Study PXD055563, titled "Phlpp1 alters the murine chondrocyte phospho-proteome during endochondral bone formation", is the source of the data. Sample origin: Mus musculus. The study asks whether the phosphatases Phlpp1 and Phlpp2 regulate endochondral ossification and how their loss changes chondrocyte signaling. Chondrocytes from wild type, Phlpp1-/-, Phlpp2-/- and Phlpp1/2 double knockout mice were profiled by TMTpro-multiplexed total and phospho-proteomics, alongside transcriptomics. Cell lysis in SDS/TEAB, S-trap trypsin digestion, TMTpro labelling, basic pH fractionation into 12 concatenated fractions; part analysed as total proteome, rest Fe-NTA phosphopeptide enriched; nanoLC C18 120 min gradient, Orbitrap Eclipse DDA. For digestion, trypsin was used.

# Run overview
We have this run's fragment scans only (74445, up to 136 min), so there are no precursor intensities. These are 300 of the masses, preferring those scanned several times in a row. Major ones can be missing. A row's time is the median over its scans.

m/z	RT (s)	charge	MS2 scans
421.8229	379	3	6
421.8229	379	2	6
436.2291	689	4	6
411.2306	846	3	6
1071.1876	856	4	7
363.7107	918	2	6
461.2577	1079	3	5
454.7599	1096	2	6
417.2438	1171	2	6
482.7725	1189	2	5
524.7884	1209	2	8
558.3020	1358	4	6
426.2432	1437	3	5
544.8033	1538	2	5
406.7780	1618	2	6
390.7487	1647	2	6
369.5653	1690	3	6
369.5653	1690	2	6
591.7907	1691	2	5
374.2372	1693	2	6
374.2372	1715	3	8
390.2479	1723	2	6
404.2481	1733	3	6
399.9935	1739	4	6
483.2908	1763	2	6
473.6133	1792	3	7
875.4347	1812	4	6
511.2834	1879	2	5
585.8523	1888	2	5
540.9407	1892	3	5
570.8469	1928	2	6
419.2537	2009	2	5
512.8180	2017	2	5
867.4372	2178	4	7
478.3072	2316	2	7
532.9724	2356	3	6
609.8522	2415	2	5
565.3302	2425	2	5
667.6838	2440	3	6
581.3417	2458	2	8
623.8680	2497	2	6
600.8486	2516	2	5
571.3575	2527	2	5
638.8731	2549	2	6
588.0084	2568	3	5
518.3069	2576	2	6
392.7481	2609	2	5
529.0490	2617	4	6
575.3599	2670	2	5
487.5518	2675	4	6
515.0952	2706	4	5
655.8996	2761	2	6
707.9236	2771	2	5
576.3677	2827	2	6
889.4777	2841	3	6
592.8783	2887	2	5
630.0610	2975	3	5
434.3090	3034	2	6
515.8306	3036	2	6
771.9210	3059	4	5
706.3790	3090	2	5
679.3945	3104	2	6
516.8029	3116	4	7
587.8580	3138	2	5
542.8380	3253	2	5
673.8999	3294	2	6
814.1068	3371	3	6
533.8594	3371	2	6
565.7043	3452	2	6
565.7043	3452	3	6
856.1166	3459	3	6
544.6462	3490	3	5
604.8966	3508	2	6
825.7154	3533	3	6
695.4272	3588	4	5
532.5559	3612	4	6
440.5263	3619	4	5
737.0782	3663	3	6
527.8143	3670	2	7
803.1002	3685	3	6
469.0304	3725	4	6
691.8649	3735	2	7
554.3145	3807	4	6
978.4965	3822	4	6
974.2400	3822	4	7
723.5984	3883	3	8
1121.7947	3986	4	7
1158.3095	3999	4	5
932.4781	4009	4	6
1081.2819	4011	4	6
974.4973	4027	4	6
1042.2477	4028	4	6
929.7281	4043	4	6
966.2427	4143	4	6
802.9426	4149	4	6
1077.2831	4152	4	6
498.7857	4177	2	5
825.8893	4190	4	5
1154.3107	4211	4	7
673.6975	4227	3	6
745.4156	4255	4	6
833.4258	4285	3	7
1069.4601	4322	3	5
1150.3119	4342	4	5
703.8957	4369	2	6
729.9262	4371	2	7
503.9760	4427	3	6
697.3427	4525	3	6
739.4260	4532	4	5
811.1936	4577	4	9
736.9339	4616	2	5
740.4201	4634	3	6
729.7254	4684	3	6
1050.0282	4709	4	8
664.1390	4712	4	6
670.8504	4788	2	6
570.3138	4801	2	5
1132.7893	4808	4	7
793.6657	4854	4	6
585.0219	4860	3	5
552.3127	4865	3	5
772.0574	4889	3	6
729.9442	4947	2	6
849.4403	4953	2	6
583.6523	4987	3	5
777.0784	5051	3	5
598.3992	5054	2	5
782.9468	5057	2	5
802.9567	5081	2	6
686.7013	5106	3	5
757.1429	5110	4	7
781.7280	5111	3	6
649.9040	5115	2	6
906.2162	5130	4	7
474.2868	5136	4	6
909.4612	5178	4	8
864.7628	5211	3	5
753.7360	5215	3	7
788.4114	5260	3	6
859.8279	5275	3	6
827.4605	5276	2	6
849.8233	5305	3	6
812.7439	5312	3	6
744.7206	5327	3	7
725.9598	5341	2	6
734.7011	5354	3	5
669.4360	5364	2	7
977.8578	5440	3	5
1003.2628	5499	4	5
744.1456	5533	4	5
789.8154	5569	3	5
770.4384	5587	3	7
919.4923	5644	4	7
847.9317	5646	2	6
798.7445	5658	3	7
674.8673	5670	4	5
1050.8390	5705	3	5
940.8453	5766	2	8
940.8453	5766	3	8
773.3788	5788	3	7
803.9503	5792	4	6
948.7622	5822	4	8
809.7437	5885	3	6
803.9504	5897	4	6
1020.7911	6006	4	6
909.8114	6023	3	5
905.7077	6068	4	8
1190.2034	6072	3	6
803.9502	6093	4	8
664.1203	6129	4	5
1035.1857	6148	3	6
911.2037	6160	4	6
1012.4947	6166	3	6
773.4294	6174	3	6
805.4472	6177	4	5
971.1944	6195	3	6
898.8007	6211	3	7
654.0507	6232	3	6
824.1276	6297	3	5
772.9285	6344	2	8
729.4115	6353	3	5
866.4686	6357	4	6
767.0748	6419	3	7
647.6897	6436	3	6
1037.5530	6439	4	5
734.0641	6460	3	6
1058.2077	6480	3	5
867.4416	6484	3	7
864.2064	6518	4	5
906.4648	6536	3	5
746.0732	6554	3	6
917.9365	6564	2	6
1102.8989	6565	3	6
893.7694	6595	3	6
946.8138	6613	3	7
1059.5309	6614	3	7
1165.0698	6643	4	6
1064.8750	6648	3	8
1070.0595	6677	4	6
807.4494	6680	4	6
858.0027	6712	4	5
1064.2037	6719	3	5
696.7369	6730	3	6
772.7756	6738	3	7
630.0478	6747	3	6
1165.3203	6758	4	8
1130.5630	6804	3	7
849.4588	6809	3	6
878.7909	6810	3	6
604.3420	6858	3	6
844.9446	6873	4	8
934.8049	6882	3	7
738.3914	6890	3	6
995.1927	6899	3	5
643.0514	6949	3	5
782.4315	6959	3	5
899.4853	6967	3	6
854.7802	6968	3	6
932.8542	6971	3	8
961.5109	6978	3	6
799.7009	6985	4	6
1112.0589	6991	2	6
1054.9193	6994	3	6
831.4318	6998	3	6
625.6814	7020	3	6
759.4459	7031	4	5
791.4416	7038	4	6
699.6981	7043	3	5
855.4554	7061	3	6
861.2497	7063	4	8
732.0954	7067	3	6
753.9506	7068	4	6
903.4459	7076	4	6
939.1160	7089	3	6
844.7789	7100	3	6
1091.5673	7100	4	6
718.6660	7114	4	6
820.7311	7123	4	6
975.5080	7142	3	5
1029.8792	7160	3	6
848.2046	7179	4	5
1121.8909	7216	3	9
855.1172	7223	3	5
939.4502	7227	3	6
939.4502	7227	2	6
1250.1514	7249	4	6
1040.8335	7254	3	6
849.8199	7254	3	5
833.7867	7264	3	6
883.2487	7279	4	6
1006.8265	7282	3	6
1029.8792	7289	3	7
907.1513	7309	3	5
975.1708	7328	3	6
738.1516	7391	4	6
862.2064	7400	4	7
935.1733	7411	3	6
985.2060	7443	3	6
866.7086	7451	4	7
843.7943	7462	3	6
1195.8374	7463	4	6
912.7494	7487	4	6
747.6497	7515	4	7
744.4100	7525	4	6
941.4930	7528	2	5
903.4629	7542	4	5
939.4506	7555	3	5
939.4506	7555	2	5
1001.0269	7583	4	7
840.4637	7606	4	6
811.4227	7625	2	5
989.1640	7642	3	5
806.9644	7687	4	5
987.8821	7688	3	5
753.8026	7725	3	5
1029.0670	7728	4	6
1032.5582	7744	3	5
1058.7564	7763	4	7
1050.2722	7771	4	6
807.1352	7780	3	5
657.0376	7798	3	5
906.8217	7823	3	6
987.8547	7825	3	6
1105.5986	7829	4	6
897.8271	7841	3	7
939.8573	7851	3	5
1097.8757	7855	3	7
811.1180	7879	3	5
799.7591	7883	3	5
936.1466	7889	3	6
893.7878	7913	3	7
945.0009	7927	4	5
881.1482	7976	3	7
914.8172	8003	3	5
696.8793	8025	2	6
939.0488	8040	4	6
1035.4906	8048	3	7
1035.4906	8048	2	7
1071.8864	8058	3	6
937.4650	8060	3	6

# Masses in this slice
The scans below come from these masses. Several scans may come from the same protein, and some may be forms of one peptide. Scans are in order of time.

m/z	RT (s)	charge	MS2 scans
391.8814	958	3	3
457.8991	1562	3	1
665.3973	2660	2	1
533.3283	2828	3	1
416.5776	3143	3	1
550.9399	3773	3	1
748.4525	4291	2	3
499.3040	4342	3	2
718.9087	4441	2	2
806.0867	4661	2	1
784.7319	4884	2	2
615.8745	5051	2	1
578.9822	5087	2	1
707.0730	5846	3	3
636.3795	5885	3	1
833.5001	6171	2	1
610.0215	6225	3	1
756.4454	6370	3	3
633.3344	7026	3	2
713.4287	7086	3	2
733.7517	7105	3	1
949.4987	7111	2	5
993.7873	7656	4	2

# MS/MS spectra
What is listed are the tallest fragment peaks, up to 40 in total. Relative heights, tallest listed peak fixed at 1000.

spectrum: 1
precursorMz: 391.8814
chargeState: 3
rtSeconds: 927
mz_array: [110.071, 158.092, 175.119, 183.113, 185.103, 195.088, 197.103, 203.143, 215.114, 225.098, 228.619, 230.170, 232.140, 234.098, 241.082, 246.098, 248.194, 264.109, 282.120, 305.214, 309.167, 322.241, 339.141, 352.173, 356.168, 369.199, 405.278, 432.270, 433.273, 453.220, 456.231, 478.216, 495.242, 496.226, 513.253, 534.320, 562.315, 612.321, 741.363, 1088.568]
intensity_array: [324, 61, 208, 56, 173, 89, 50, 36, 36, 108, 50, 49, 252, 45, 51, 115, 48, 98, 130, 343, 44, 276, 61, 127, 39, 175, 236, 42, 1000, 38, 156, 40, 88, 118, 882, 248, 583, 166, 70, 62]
Peptide call: (tmtpro)-QEVGSHGR - 99%
Protein: Serine--tRNA ligase, cytoplasmic (Sars1, P26638)
Peak annotations:
immonium H	110.071
y1-NH3+	158.092
y1+	175.119
y3++	185.103
internal HG	195.088
internal SH-CO	197.103
y2-NH3+	215.114
internal SH	225.098
y4++	228.619
y2+	232.140
internal GSH-H2O	264.109
internal GSH	282.120
whole tag	305.214
internal GSHG	339.141
y3-NH3+	352.173
y3+	369.199
a1+	405.278
b1+	433.273
y4+	456.231
y5-H2O+	495.242
y5-NH3+	496.226
y5+	513.253
a2+	534.320
b2+	562.315
y6+	612.321
y7+	741.363

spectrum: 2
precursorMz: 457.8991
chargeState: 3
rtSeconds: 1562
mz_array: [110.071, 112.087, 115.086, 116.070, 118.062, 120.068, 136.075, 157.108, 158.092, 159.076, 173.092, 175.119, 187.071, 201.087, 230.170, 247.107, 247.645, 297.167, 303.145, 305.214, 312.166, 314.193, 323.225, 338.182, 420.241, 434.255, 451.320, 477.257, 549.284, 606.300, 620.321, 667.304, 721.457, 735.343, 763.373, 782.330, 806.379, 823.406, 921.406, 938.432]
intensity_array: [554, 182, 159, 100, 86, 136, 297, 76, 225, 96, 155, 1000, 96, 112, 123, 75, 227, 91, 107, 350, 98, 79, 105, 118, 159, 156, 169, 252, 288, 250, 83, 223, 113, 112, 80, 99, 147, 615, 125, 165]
Peptide call: (tmtpro)-EN(deam)AEEYRR - 99%
Protein: Prolyl 3-hydroxylase 1 (P3h1, Q3V1T4)
Peak annotations:
immonium R-NH3	112.087
immonium Y	136.075
y1-H2O+	157.108
y1-NH3+	158.092
internal N(deam)A-CO	159.076
internal AE-CO	173.092
y1+	175.119
internal N(deam)A	187.071
internal AE	201.087
y3++	247.645
whole tag	305.214
y4++	312.166
y2-NH3+	314.193
b1+	434.255
y3-NH3+	477.257
b2+	549.284
y4-NH3+	606.300
b3+	620.321
y5-NH3+	735.343
y6-NH3+	806.379
y6+	823.406
y7-NH3+	921.406
y7+	938.432

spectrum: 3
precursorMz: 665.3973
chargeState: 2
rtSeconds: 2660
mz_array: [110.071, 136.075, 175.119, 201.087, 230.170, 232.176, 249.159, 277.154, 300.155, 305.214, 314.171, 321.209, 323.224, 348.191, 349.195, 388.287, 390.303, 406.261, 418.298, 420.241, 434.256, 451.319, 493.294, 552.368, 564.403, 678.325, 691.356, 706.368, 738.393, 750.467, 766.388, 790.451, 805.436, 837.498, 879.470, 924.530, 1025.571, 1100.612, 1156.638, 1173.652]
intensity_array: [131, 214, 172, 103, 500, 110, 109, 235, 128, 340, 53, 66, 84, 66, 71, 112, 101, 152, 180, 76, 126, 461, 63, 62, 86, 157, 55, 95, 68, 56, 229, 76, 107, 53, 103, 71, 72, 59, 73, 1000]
Peptide call: (tmtpro)-TSSGEIK(tmtpro) - 99%
Protein: Zinc finger protein 592 (Znf592, Q8BHZ4) (or a close relative)
Peak annotations:
internal GEI	300.155
whole tag	305.214
b1+	406.261
y1+	451.319
b2+	493.294
y2+	564.403
a5+	738.393
y4+	750.467
b5+	766.388
y5+	837.498
b6+	879.470
y6+	924.530

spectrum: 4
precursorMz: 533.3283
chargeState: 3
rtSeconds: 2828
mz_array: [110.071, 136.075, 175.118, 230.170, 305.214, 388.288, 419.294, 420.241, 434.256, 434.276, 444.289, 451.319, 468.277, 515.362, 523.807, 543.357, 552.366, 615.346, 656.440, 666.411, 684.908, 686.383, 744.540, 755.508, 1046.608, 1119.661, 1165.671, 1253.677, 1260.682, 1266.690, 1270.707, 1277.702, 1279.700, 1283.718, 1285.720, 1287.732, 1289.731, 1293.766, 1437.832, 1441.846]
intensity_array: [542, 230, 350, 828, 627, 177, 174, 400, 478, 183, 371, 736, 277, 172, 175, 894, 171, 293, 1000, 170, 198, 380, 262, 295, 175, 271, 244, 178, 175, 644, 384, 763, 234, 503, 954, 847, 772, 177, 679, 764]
Peptide call: (tmtpro)-RVIVC(cam)NTK(tmtpro) - 90%
Protein: Galectin-3 (Lgals3, P16110)
Peak annotations:
whole tag	305.214
y1+	451.319
b6++	523.807
b2-NH3+	543.357
y2+	552.366
b3-NH3+	656.440
y3+	666.411
b4-NH3+	755.508
b6+	1046.608

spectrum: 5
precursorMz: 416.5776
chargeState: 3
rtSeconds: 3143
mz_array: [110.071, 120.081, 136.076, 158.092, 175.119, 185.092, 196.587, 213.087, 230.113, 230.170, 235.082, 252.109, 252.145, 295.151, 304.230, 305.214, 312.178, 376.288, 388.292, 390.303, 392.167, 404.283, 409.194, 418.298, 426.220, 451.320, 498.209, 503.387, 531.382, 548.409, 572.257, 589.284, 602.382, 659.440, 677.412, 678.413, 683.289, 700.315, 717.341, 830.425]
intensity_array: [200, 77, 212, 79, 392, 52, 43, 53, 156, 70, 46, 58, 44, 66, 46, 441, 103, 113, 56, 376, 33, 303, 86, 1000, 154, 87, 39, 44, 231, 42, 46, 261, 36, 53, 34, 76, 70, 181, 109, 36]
Peptide call: (tmtpro)-LLQYNHR - 99%
Protein: Galectin-3 (Lgals3, P16110)
Peak annotations:
immonium H	110.071
immonium Y	136.076
y1-NH3+	158.092
y1+	175.119
internal NH	252.109
whole tag	305.214
y2+	312.178
a1+	390.303
y3-NH3+	409.194
b1+	418.298
y3+	426.220
a2+	503.387
b2+	531.382
y4-NH3+	572.257
y4+	589.284
b3+	659.440
y5-NH3+	700.315
y5+	717.341
y6+	830.425

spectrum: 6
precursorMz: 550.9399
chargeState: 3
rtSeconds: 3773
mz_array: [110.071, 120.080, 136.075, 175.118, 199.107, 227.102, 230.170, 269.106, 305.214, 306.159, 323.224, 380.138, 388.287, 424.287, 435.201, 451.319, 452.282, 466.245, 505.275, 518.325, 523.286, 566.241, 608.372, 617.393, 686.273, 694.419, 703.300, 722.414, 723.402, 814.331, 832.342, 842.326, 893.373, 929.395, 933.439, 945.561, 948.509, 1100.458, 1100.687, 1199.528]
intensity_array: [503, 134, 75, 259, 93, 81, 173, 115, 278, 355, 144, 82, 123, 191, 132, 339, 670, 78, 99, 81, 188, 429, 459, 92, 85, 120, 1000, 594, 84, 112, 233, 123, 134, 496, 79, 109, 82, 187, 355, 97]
Peptide call: (tmtpro)-FVGNPEHMEMR - 99%
Protein: Prolyl 3-hydroxylase 1 (P3h1, Q3V1T4)
Peak annotations:
immonium H	110.071
immonium F	120.080
y1+	175.118
internal PE-CO	199.107
internal PE	227.102
internal HM	269.106
whole tag	305.214
y2+	306.159
a1+	424.287
y3+	435.201
b1+	452.282
y4+	566.241
b3+	608.372
y5-NH3+	686.273
a4+	694.419
y5+	703.300
b4+	722.414
y6-H2O+	814.331
y6+	832.342
y7+	929.395
b6+	948.509
y9+	1100.458
y10+	1199.528

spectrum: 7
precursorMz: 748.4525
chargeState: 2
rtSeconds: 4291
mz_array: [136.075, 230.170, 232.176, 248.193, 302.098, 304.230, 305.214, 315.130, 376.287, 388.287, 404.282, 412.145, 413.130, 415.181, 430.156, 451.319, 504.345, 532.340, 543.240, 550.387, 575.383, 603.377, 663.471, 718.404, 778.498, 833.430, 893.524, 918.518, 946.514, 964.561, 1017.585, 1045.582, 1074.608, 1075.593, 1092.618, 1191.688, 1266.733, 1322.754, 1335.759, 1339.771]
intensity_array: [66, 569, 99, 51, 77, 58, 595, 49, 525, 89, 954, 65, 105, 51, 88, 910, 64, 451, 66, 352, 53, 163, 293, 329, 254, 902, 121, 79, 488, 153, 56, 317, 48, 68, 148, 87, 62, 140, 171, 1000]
Peptide call: (tmtpro)-VQADDLVK(tmtpro) - 99%
Protein: Prolyl 3-hydroxylase 1 (P3h1, Q3V1T4)
Peak annotations:
internal ADD	302.098
whole tag	305.214
internal QAD	315.130
a1+	376.287
b1+	404.282
internal ADDL	415.181
internal QADD	430.156
y1+	451.319
a2+	504.345
b2+	532.340
y2+	550.387
a3+	575.383
b3+	603.377
y3+	663.471
b4+	718.404
y4+	778.498
b5+	833.430
y5+	893.524
a6+	918.518
b6+	946.514
y6+	964.561
a7+	1017.585
b7+	1045.582
y7-H2O+	1074.608
y7-NH3+	1075.593
y7+	1092.618

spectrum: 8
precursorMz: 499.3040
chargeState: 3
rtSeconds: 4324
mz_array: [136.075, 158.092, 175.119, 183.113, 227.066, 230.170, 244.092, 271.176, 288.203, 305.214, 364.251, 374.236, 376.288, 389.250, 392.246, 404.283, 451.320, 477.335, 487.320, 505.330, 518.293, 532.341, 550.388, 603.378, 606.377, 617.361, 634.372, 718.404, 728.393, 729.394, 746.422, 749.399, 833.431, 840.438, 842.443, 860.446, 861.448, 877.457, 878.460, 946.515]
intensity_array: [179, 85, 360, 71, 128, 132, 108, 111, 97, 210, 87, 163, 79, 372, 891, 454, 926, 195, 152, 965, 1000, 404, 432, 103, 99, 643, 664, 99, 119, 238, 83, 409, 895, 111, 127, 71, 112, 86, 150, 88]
Same neutral mass as scan 7, in a different charge state. Recurring here: scan 7's b1+, b2+, b3+, b4+, b5+, b6+, y1+ and y2+.
Peptide call: (tmtpro)-VQADDLVK(tmtpro) - 99%
Protein: Prolyl 3-hydroxylase 1 (P3h1, Q3V1T4)
Peak annotations:
whole tag	305.214
a1+	376.288
b1+	404.283
y1+	451.320
b2+	532.341
y2+	550.388
b3+	603.378
b4+	718.404
b5+	833.431
b6+	946.515

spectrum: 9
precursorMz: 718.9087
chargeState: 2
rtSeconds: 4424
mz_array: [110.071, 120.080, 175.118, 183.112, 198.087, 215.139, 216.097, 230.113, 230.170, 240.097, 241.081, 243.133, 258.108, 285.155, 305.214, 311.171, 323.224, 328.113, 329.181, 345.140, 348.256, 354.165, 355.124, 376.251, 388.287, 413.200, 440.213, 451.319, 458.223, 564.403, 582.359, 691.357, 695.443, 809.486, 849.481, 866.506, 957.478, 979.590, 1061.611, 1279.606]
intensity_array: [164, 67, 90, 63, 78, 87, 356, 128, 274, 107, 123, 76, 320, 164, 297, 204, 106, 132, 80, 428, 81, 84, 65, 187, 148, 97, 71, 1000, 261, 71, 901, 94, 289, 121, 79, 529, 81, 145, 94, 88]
Peptide call: ISQEIGNLMK(tmtpro) - 99%
Protein: Prolyl 3-hydroxylase 1 (P3h1, Q3V1T4)
Peak annotations:
b2-H2O+	183.112
internal SQ-H2O	198.087
internal EI-CO	215.139
internal SQ	216.097
internal QE-CO	230.113
internal QE-H2O	240.097
internal EI	243.133
internal QE	258.108
internal IGN	285.155
whole tag	305.214
b3-H2O+	311.171
b3+	329.181
internal SQE	345.140
b4-H2O+	440.213
y1+	451.319
b4+	458.223
y2+	582.359
y3+	695.443
y4+	809.486
y5-NH3+	849.481
y5+	866.506
y6+	979.590

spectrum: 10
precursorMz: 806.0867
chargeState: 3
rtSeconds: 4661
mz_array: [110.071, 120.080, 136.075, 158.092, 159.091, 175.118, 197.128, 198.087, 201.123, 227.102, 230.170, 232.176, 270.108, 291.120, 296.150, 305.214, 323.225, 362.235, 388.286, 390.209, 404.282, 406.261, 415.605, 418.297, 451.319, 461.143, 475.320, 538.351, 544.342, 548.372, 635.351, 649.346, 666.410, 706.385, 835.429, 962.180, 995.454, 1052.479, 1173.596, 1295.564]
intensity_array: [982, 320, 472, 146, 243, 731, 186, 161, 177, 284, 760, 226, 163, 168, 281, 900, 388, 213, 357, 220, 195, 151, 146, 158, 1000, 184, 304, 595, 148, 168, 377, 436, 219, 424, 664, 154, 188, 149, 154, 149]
Peptide call: (tmtpro)-GLC(cam)AEC(cam)GQDLTQLQSK(tmtpro) - 99%
Protein: RNA polymerase II subunit A C-terminal domain phosphatase (Ctdp1, Q7TSG2)
Peak annotations:
whole tag	305.214
b1+	362.235
y1+	451.319
internal C(cam)GQD	461.143
b2+	475.320
y2+	538.351
b3+	635.351
y3+	666.410
b4+	706.385
b5+	835.429
b6+	995.454
b7+	1052.479
b9+	1295.564

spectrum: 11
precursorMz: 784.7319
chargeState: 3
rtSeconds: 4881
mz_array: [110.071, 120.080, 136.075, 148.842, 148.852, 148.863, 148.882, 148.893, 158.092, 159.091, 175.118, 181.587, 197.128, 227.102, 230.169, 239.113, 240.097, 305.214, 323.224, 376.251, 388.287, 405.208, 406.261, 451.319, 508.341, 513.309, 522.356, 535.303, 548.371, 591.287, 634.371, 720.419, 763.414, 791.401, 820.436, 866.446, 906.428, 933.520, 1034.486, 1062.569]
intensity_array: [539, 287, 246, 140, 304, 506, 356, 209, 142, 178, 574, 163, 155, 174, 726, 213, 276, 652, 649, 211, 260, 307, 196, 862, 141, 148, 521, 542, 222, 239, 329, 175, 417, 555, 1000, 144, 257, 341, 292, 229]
Peptide call: (tmtpro)-TEVEGLQQQQDSLWTER at M+1 - 98%
Protein: Golgin subfamily A member 4 (Golga4, Q91VW5)
Peak annotations:
y1-NH3+	158.092
immonium W	159.091
y1+	175.118
whole tag	305.214
y3+	405.208
b1+	406.261
b2+	535.303
y4+	591.287
b3+	634.371
b4+	763.414
y6+	791.401
b5+	820.436
y7+	906.428
b6+	933.520
y8+	1034.486

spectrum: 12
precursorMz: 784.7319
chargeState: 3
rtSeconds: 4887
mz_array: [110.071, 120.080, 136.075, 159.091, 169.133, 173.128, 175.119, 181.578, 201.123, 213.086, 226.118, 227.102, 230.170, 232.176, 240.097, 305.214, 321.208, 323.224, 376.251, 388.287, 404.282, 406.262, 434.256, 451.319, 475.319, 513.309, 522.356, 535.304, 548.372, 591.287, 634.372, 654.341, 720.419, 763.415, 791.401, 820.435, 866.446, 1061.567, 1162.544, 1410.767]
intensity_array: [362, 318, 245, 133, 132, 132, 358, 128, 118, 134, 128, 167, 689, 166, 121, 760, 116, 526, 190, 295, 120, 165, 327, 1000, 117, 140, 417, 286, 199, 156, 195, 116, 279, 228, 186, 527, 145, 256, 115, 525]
Peptide call: (tmtpro)-TEVEGLQQQQDSLWTER at M+1 - 99%
Protein: Golgin subfamily A member 4 (Golga4, Q91VW5)
Peak annotations:
immonium W	159.091
y1+	175.119
whole tag	305.214
b1+	406.262
b2+	535.304
y4+	591.287
b3+	634.372
b4+	763.415
y6+	791.401
b5+	820.435
y9+	1162.544

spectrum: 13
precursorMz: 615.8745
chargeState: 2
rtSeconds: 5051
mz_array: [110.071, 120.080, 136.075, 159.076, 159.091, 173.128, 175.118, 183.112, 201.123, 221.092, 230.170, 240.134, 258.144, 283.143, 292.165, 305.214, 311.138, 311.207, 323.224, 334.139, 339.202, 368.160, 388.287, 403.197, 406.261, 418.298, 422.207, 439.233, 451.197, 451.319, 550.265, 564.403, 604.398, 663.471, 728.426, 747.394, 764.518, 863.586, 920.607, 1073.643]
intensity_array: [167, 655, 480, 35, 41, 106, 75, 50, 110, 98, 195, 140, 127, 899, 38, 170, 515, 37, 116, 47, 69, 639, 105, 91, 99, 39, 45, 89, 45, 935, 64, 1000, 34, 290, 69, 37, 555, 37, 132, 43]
Peptide call: FYGVTVLK(tmtpro) - 99%
Protein: Prolyl 3-hydroxylase 1 (P3h1, Q3V1T4)
Peak annotations:
immonium F	120.080
immonium Y	136.075
internal VT-CO	173.128
internal VT-H2O	183.112
internal VT	201.123
internal YG	221.092
internal GVT-H2O	240.134
internal GVT	258.144
a2+	283.143
whole tag	305.214
b2+	311.138
b3+	368.160
y1+	451.319
b5-H2O+	550.265
y2+	564.403
y3+	663.471
y4+	764.518
y5+	863.586
y6+	920.607

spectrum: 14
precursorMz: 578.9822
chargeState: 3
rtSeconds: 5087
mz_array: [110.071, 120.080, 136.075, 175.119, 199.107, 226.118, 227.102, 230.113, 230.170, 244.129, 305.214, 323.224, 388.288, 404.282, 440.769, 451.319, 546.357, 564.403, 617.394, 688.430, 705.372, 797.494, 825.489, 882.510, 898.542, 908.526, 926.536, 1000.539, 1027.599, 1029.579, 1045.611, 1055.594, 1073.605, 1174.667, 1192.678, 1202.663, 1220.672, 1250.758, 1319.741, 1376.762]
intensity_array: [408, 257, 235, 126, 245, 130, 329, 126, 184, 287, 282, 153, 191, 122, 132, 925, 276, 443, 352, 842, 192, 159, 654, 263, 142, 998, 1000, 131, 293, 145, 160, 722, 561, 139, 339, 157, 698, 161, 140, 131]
Peptide call: (tmtpro)-AVAAAHTFFVGNPE - 90%
Protein: Prolyl 3-hydroxylase 1 (P3h1, Q3V1T4)
Peak annotations:
immonium H	110.071
immonium F	120.080
y2-H2O+	227.102
whole tag	305.214
b3+	546.357
b4+	617.394
b5+	688.430
a6+	797.494
b6+	825.489
a7+	898.542
b7-H2O+	908.526
b7+	926.536
a8+	1045.611
b8-H2O+	1055.594
b8+	1073.605
a9+	1192.678
b9-H2O+	1202.663
b9+	1220.672
b10+	1319.741
b11+	1376.762

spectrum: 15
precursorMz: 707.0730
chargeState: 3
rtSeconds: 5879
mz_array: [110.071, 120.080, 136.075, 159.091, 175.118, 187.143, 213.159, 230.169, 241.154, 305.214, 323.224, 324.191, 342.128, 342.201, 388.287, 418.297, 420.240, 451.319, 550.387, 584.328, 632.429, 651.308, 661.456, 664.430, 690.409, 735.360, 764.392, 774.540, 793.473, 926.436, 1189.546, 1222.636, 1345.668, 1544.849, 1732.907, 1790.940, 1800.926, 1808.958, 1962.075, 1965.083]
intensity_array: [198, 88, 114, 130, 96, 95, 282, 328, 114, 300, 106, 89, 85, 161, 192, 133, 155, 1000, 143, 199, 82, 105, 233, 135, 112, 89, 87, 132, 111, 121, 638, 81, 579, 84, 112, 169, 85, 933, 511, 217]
Peptide call: (tmtpro)-DEWLRPEDLPIK(tmtpro) - 90%
Protein: Serine--tRNA ligase, cytoplasmic (Sars1, P26638)
Peak annotations:
immonium W	159.091
whole tag	305.214
internal PED	342.128
b1+	420.240
y1+	451.319
y3+	661.456
b3+	735.360
y4+	774.540
b8+	1345.668

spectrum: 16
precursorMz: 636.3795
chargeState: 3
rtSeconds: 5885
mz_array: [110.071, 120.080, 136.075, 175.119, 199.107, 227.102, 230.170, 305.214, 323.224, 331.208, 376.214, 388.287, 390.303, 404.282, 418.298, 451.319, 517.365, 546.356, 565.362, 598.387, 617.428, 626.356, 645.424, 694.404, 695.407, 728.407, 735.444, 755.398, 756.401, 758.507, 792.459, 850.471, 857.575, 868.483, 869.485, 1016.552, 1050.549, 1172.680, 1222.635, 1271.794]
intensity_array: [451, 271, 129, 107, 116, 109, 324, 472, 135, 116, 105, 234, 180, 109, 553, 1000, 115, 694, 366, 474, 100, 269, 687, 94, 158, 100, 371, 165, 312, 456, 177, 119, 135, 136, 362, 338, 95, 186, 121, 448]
Peptide call: (tmtpro)-IQVLVEADHFK(tmtpro) - 99%
Protein: Galectin-3 (Lgals3, P16110)
Peak annotations:
immonium H	110.071
immonium F	120.080
whole tag	305.214
a1+	390.303
b1+	418.298
y1+	451.319
b2+	546.356
y2+	598.387
a3+	617.428
b3+	645.424
y3+	735.444
b4+	758.507
y4+	850.471
b5+	857.575
y6+	1050.549
b8+	1172.680

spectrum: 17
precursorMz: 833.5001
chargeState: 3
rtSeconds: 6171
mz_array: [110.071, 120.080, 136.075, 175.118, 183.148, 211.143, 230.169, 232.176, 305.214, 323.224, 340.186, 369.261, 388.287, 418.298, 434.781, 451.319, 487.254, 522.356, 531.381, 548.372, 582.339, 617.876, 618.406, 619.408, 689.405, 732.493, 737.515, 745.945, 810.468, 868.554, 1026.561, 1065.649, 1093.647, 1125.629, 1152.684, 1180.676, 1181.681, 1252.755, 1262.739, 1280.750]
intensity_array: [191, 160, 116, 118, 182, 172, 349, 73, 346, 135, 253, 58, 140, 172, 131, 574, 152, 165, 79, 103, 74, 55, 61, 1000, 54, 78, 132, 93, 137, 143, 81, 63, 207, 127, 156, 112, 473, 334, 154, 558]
Peptide call: (tmtpro)-K(tmtpro)MPESVPLEFIPAK(tmtpro) - 99%
Protein: Nucleolar complex protein 4 homolog (Noc4l, Q8BHY2)
Peak annotations:
immonium F	120.080
internal PL-CO	183.148
internal PL	211.143
whole tag	305.214
internal PLE	340.186
b1++	369.261
b2++	434.781
y1+	451.319
internal PLEF	487.254
y2+	522.356
b5-H2O++	582.339
y3+	619.408
b7++	689.405
y4+	732.493
b1+	737.515
b8++	745.945
b9++	810.468
b2+	868.554
b5+	1181.681
a6+	1252.755
b6-H2O+	1262.739
b6+	1280.750

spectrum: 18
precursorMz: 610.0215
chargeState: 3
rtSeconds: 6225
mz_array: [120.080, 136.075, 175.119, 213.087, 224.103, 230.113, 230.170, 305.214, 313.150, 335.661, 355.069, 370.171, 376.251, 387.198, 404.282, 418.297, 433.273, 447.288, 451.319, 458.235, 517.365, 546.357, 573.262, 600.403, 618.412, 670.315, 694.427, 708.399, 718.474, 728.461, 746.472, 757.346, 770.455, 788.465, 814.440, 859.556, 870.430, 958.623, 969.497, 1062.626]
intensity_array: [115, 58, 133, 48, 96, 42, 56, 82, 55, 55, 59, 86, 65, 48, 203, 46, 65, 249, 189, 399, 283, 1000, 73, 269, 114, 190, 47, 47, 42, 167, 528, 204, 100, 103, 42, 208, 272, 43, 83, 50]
Peptide call: (tmtpro)-VLTQLVLSPDAPDR - 99%
Protein: RNA polymerase II subunit A C-terminal domain phosphatase (Ctdp1, Q7TSG2)
Peak annotations:
y1+	175.119
internal PD	213.087
internal TQ	230.113
whole tag	305.214
y6++	335.661
y3-NH3+	370.171
y3+	387.198
b1+	404.282
y4+	458.235
b2+	517.365
y5+	573.262
b3-H2O+	600.403
b3+	618.412
y6+	670.315
a4+	718.474
b4-H2O+	728.461
b4+	746.472
y7+	757.346
b5+	859.556
y8+	870.430
b6+	958.623
y9+	969.497

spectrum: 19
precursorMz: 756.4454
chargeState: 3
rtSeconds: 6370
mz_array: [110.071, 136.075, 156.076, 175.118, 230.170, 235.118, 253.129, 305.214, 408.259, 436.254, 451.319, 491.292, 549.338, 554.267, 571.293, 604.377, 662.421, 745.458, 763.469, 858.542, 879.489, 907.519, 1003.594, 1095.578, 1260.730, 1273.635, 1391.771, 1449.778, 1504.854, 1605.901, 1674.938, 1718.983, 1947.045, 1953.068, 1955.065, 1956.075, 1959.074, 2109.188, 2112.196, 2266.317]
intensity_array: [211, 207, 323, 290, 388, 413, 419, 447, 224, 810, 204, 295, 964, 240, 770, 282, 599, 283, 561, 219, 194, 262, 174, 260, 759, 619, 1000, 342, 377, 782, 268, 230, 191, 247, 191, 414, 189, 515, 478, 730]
Peptide call: (tmtpro)-MLITIMGTVK(tmtpro)PNANR - 99%
Protein: Galectin-3 (Lgals3, P16110)
Peak annotations:
y1+	175.118
whole tag	305.214
a1+	408.259
b1+	436.254
b2+	549.338
y5-NH3+	554.267
y5+	571.293
b3+	662.421
b4-H2O+	745.458
b4+	763.469
b5-H2O+	858.542
y6+	1003.594
y9+	1260.730
y10+	1391.771
y11+	1504.854
y12+	1605.901
y13+	1718.983

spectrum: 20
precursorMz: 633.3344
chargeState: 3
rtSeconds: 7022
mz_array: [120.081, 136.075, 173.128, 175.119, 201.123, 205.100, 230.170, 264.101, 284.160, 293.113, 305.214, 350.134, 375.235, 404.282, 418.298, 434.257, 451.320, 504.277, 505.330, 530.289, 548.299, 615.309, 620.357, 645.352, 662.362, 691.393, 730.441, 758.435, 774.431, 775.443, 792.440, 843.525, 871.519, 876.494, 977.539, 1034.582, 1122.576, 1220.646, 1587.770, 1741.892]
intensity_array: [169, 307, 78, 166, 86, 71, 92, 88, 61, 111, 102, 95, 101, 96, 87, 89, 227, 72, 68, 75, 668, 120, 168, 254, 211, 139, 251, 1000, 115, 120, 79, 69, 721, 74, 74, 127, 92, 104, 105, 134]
Peptide call: (tmtpro)-EGGPLLYEGISLTMN - 99%
Protein: Prolyl 3-hydroxylase 1 (P3h1, Q3V1T4)
Peak annotations:
immonium Y	136.075
internal IS-CO	173.128
internal IS	201.123
y2+	264.101
internal YE	293.113
whole tag	305.214
internal YEG	350.134
b1+	434.257
b3-H2O+	530.289
b3+	548.299
b4+	645.352
a5+	730.441
b5+	758.435
a6+	843.525
b6+	871.519
b7+	1034.582
b9+	1220.646

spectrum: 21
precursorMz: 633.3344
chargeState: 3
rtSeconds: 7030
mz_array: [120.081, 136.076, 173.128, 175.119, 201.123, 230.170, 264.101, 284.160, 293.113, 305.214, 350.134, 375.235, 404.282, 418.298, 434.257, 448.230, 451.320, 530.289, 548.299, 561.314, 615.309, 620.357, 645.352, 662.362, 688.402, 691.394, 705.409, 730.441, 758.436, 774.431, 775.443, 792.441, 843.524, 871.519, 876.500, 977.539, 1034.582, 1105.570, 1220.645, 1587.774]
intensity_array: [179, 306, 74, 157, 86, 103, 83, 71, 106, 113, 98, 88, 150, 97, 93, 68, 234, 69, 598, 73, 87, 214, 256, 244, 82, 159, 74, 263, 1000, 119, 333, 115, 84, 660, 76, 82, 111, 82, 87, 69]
The same precursor as scan 20 and at about the same time. Recurring here: that scan's b1+, b3+, b4+, b5+, b6+, b7+, b9+ and y2+.
Peptide call: (tmtpro)-EGGPLLYEGISLTMN - 99%
Protein: Prolyl 3-hydroxylase 1 (P3h1, Q3V1T4)
Peak annotations:
immonium Y	136.076
internal IS-CO	173.128
internal IS	201.123
y2+	264.101
internal YE	293.113
whole tag	305.214
internal YEG	350.134
b1+	434.257
b3-H2O+	530.289
b3+	548.299
b4+	645.352
a5+	730.441
b5+	758.436
a6+	843.524
b6+	871.519
b7+	1034.582
b9+	1220.645

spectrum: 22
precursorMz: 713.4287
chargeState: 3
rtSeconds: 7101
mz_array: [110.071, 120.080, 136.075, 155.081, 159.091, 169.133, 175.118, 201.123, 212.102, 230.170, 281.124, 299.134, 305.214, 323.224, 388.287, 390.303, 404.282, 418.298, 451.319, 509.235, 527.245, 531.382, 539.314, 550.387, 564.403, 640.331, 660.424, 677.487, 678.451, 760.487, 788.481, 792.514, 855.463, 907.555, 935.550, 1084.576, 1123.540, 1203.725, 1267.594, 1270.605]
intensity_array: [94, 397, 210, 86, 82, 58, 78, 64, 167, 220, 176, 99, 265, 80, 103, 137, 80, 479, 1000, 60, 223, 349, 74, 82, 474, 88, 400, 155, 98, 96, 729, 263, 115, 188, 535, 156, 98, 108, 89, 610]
Peptide call: (tmtpro)-ILEQFPGGSIDLLK(tmtpro) - 99%
Protein: Ethylmalonyl-CoA decarboxylase (Echdc1, Q9D9V3)
Peak annotations:
immonium F	120.080
internal PG	155.081
internal SI	201.123
internal PGG	212.102
internal PGGS	299.134
whole tag	305.214
a1+	390.303
b1+	418.298
y1+	451.319
internal PGGSID	527.245
b2+	531.382
y2+	564.403
b3+	660.424
y3+	677.487
a4+	760.487
b4+	788.481
y4+	792.514
a5+	907.555
b5+	935.550
y9+	1203.725

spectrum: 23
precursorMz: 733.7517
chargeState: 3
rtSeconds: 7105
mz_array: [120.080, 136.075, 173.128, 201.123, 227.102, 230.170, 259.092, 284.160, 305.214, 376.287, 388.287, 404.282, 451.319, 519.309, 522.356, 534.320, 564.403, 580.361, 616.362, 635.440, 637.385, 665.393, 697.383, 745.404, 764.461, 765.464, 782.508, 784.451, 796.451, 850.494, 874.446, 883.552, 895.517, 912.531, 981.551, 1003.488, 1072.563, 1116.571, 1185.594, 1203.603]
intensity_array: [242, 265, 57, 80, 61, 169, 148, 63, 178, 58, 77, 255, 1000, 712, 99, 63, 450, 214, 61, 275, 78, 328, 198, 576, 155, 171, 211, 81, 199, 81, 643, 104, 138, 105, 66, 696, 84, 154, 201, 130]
Peptide call: (tmtpro)-VDPEEELSLTFALK(tmtpro) - 99%
Protein: Tripeptidyl-peptidase 1 (Tpp1, O89023)
Peak annotations:
immonium F	120.080
internal LS-CO	173.128
internal LS	201.123
internal PE	227.102
internal EE	259.092
whole tag	305.214
a1+	376.287
b1+	404.282
y1+	451.319
b2+	519.309
y2+	564.403
b3+	616.362
y3+	635.440
b4+	745.404
y4+	782.508
b5+	874.446
y5+	883.552
b6+	1003.488
b7+	1116.571
b8-H2O+	1185.594
b8+	1203.603

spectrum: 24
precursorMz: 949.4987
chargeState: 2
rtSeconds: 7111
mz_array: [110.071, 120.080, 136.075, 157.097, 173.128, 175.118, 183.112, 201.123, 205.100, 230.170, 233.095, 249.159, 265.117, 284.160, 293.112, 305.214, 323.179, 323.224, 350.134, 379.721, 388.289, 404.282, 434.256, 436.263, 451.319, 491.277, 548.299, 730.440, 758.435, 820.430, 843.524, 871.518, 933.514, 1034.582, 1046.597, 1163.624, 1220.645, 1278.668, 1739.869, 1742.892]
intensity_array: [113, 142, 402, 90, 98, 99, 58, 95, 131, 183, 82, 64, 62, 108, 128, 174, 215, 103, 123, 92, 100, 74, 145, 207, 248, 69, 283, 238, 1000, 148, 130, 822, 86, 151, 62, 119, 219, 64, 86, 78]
The same neutral mass as scan 20, in a different charge state. The peaks in common include scan 20's b1+, b3+, b5+, b6+, b7+ and b9+.
Peptide call: (tmtpro)-EGGPLLYEGISLTMN - 99%
Protein: Prolyl 3-hydroxylase 1 (P3h1, Q3V1T4)
Peak annotations:
immonium Y	136.075
internal IS-CO	173.128
internal IS-H2O	183.112
internal IS	201.123
internal TM-CO	205.100
internal TM	233.095
internal YE-CO	265.117
internal YE	293.112
whole tag	305.214
internal YEG	350.134
b1+	434.256
b2+	491.277
b3+	548.299
a5+	730.440
b5+	758.435
a6+	843.524
b6+	871.518
b7+	1034.582
b8+	1163.624
b9+	1220.645

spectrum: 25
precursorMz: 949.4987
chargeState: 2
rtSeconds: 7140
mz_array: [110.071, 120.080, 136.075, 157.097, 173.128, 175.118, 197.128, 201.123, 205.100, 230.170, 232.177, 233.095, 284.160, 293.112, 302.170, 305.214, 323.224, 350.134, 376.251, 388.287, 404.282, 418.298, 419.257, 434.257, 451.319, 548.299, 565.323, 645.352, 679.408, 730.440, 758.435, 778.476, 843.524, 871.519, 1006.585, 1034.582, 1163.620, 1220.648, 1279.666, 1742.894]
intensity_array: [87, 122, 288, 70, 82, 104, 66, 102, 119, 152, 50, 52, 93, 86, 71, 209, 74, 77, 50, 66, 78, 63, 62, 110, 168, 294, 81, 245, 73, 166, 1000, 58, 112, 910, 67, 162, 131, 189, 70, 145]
Same precursor as scan 24 and at about the same time. Recurring here: scan 24's b1+, b3+, b5+, b6+, b7+, b8+ and b9+.
Peptide call: (tmtpro)-EGGPLLYEGISLTMN - 99%
Protein: Prolyl 3-hydroxylase 1 (P3h1, Q3V1T4)
Peak annotations:
immonium Y	136.075
internal IS-CO	173.128
internal IS	201.123
internal TM-CO	205.100
internal TM	233.095
internal SLT-H2O	284.160
internal YE	293.112
internal SLT	302.170
whole tag	305.214
internal YEG	350.134
b1+	434.257
b3+	548.299
b4+	645.352
a5+	730.440
b5+	758.435
a6+	843.524
b6+	871.519
a7+	1006.585
b7+	1034.582
b8+	1163.620
b9+	1220.648

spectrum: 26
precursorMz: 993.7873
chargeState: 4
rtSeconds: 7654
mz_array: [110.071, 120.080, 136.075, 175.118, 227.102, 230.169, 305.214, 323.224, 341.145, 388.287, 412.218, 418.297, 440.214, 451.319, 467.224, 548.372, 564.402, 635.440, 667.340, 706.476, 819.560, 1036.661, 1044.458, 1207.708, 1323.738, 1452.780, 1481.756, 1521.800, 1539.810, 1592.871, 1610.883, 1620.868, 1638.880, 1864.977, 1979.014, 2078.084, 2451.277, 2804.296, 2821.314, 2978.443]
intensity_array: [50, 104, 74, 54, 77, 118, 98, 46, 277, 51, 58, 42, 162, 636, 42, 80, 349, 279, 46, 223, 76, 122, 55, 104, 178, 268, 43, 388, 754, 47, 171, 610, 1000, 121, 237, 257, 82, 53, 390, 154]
Peptide call: (tmtpro)-K(tmtpro)EAVGDDESVPENVLNFDDLTADALAALK(tmtpro) - 90%
Protein: Serine--tRNA ligase, cytoplasmic (Sars1, P26638)
Peak annotations:
immonium F	120.080
internal PE	227.102
whole tag	305.214
internal PEN	341.145
internal VPEN	440.214
y1+	451.319
y2+	564.402
y3+	635.440
internal PENVLN	667.340
y4+	706.476
y5+	819.560
b4+	1036.661
b7+	1323.738
b8+	1452.780
b9-H2O+	1521.800
b9+	1539.810
a10+	1610.883
b10-H2O+	1620.868
b10+	1638.880
b12+	1864.977
b13+	1979.014
b14+	2078.084

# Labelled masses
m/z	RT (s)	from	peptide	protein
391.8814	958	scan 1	(tmtpro)-QEVGSHGR	Sars1
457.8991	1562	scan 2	(tmtpro)-EN(deam)AEEYRR	P3h1
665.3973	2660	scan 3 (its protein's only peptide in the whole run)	(tmtpro)-TSSGEIK(tmtpro)	Znf592 (or a close relative) (rests on one peptide)
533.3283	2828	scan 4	(tmtpro)-RVIVC(cam)NTK(tmtpro)	Lgals3
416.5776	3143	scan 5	(tmtpro)-LLQYNHR	Lgals3
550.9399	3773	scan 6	(tmtpro)-FVGNPEHMEMR	P3h1
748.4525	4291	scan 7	(tmtpro)-VQADDLVK(tmtpro)	P3h1
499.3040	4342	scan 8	(tmtpro)-VQADDLVK(tmtpro)	P3h1
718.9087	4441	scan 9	ISQEIGNLMK(tmtpro)	P3h1
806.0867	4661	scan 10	(tmtpro)-GLC(cam)AEC(cam)GQDLTQLQSK(tmtpro)	Ctdp1
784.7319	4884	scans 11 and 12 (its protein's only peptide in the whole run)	(tmtpro)-TEVEGLQQQQDSLWTER at M+1	Golga4 (rests on one peptide)
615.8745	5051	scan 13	FYGVTVLK(tmtpro)	P3h1
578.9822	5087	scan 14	(tmtpro)-AVAAAHTFFVGNPE	P3h1
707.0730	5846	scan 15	(tmtpro)-DEWLRPEDLPIK(tmtpro)	Sars1
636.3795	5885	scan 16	(tmtpro)-IQVLVEADHFK(tmtpro)	Lgals3
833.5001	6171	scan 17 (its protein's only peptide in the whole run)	(tmtpro)-K(tmtpro)MPESVPLEFIPAK(tmtpro)	Noc4l (rests on one peptide)
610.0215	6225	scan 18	(tmtpro)-VLTQLVLSPDAPDR	Ctdp1
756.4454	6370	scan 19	(tmtpro)-MLITIMGTVK(tmtpro)PNANR	Lgals3
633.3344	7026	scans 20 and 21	(tmtpro)-EGGPLLYEGISLTMN	P3h1
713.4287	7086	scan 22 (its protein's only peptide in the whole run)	(tmtpro)-ILEQFPGGSIDLLK(tmtpro)	Echdc1 (rests on one peptide)
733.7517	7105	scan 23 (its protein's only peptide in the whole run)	(tmtpro)-VDPEEELSLTFALK(tmtpro)	Tpp1 (rests on one peptide)
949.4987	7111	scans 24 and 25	(tmtpro)-EGGPLLYEGISLTMN	P3h1
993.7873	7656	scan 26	(tmtpro)-K(tmtpro)EAVGDDESVPENVLNFDDLTADALAALK(tmtpro)	Sars1

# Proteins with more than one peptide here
- Scans 1, 15 and 26: 3 peptides of Serine--tRNA ligase, cytoplasmic (Sars1, P26638). These scans cover residues 71-99, 282-293 and 303-310 of its 512 residues.
- Scans 2, 6, 7, 8, 9, 13, 14, 20, 21, 24 and 25: 7 peptides of Prolyl 3-hydroxylase 1 (P3h1, Q3V1T4). These scans cover residues 165-183, 363-370, 420-429, 451-465, 516-523 and 691-698 of its 739 residues.
- Scans 4, 5, 16 and 19: 4 peptides of Galectin-3 (Lgals3, P16110). These scans cover residues 144-158, 183-190, 214-224 and 232-238 of its 264 residues.
- Scans 10 and 18: 2 peptides of RNA polymerase II subunit A C-terminal domain phosphatase (Ctdp1, Q7TSG2). These scans cover residues 122-137 and 657-670 of its 960 residues.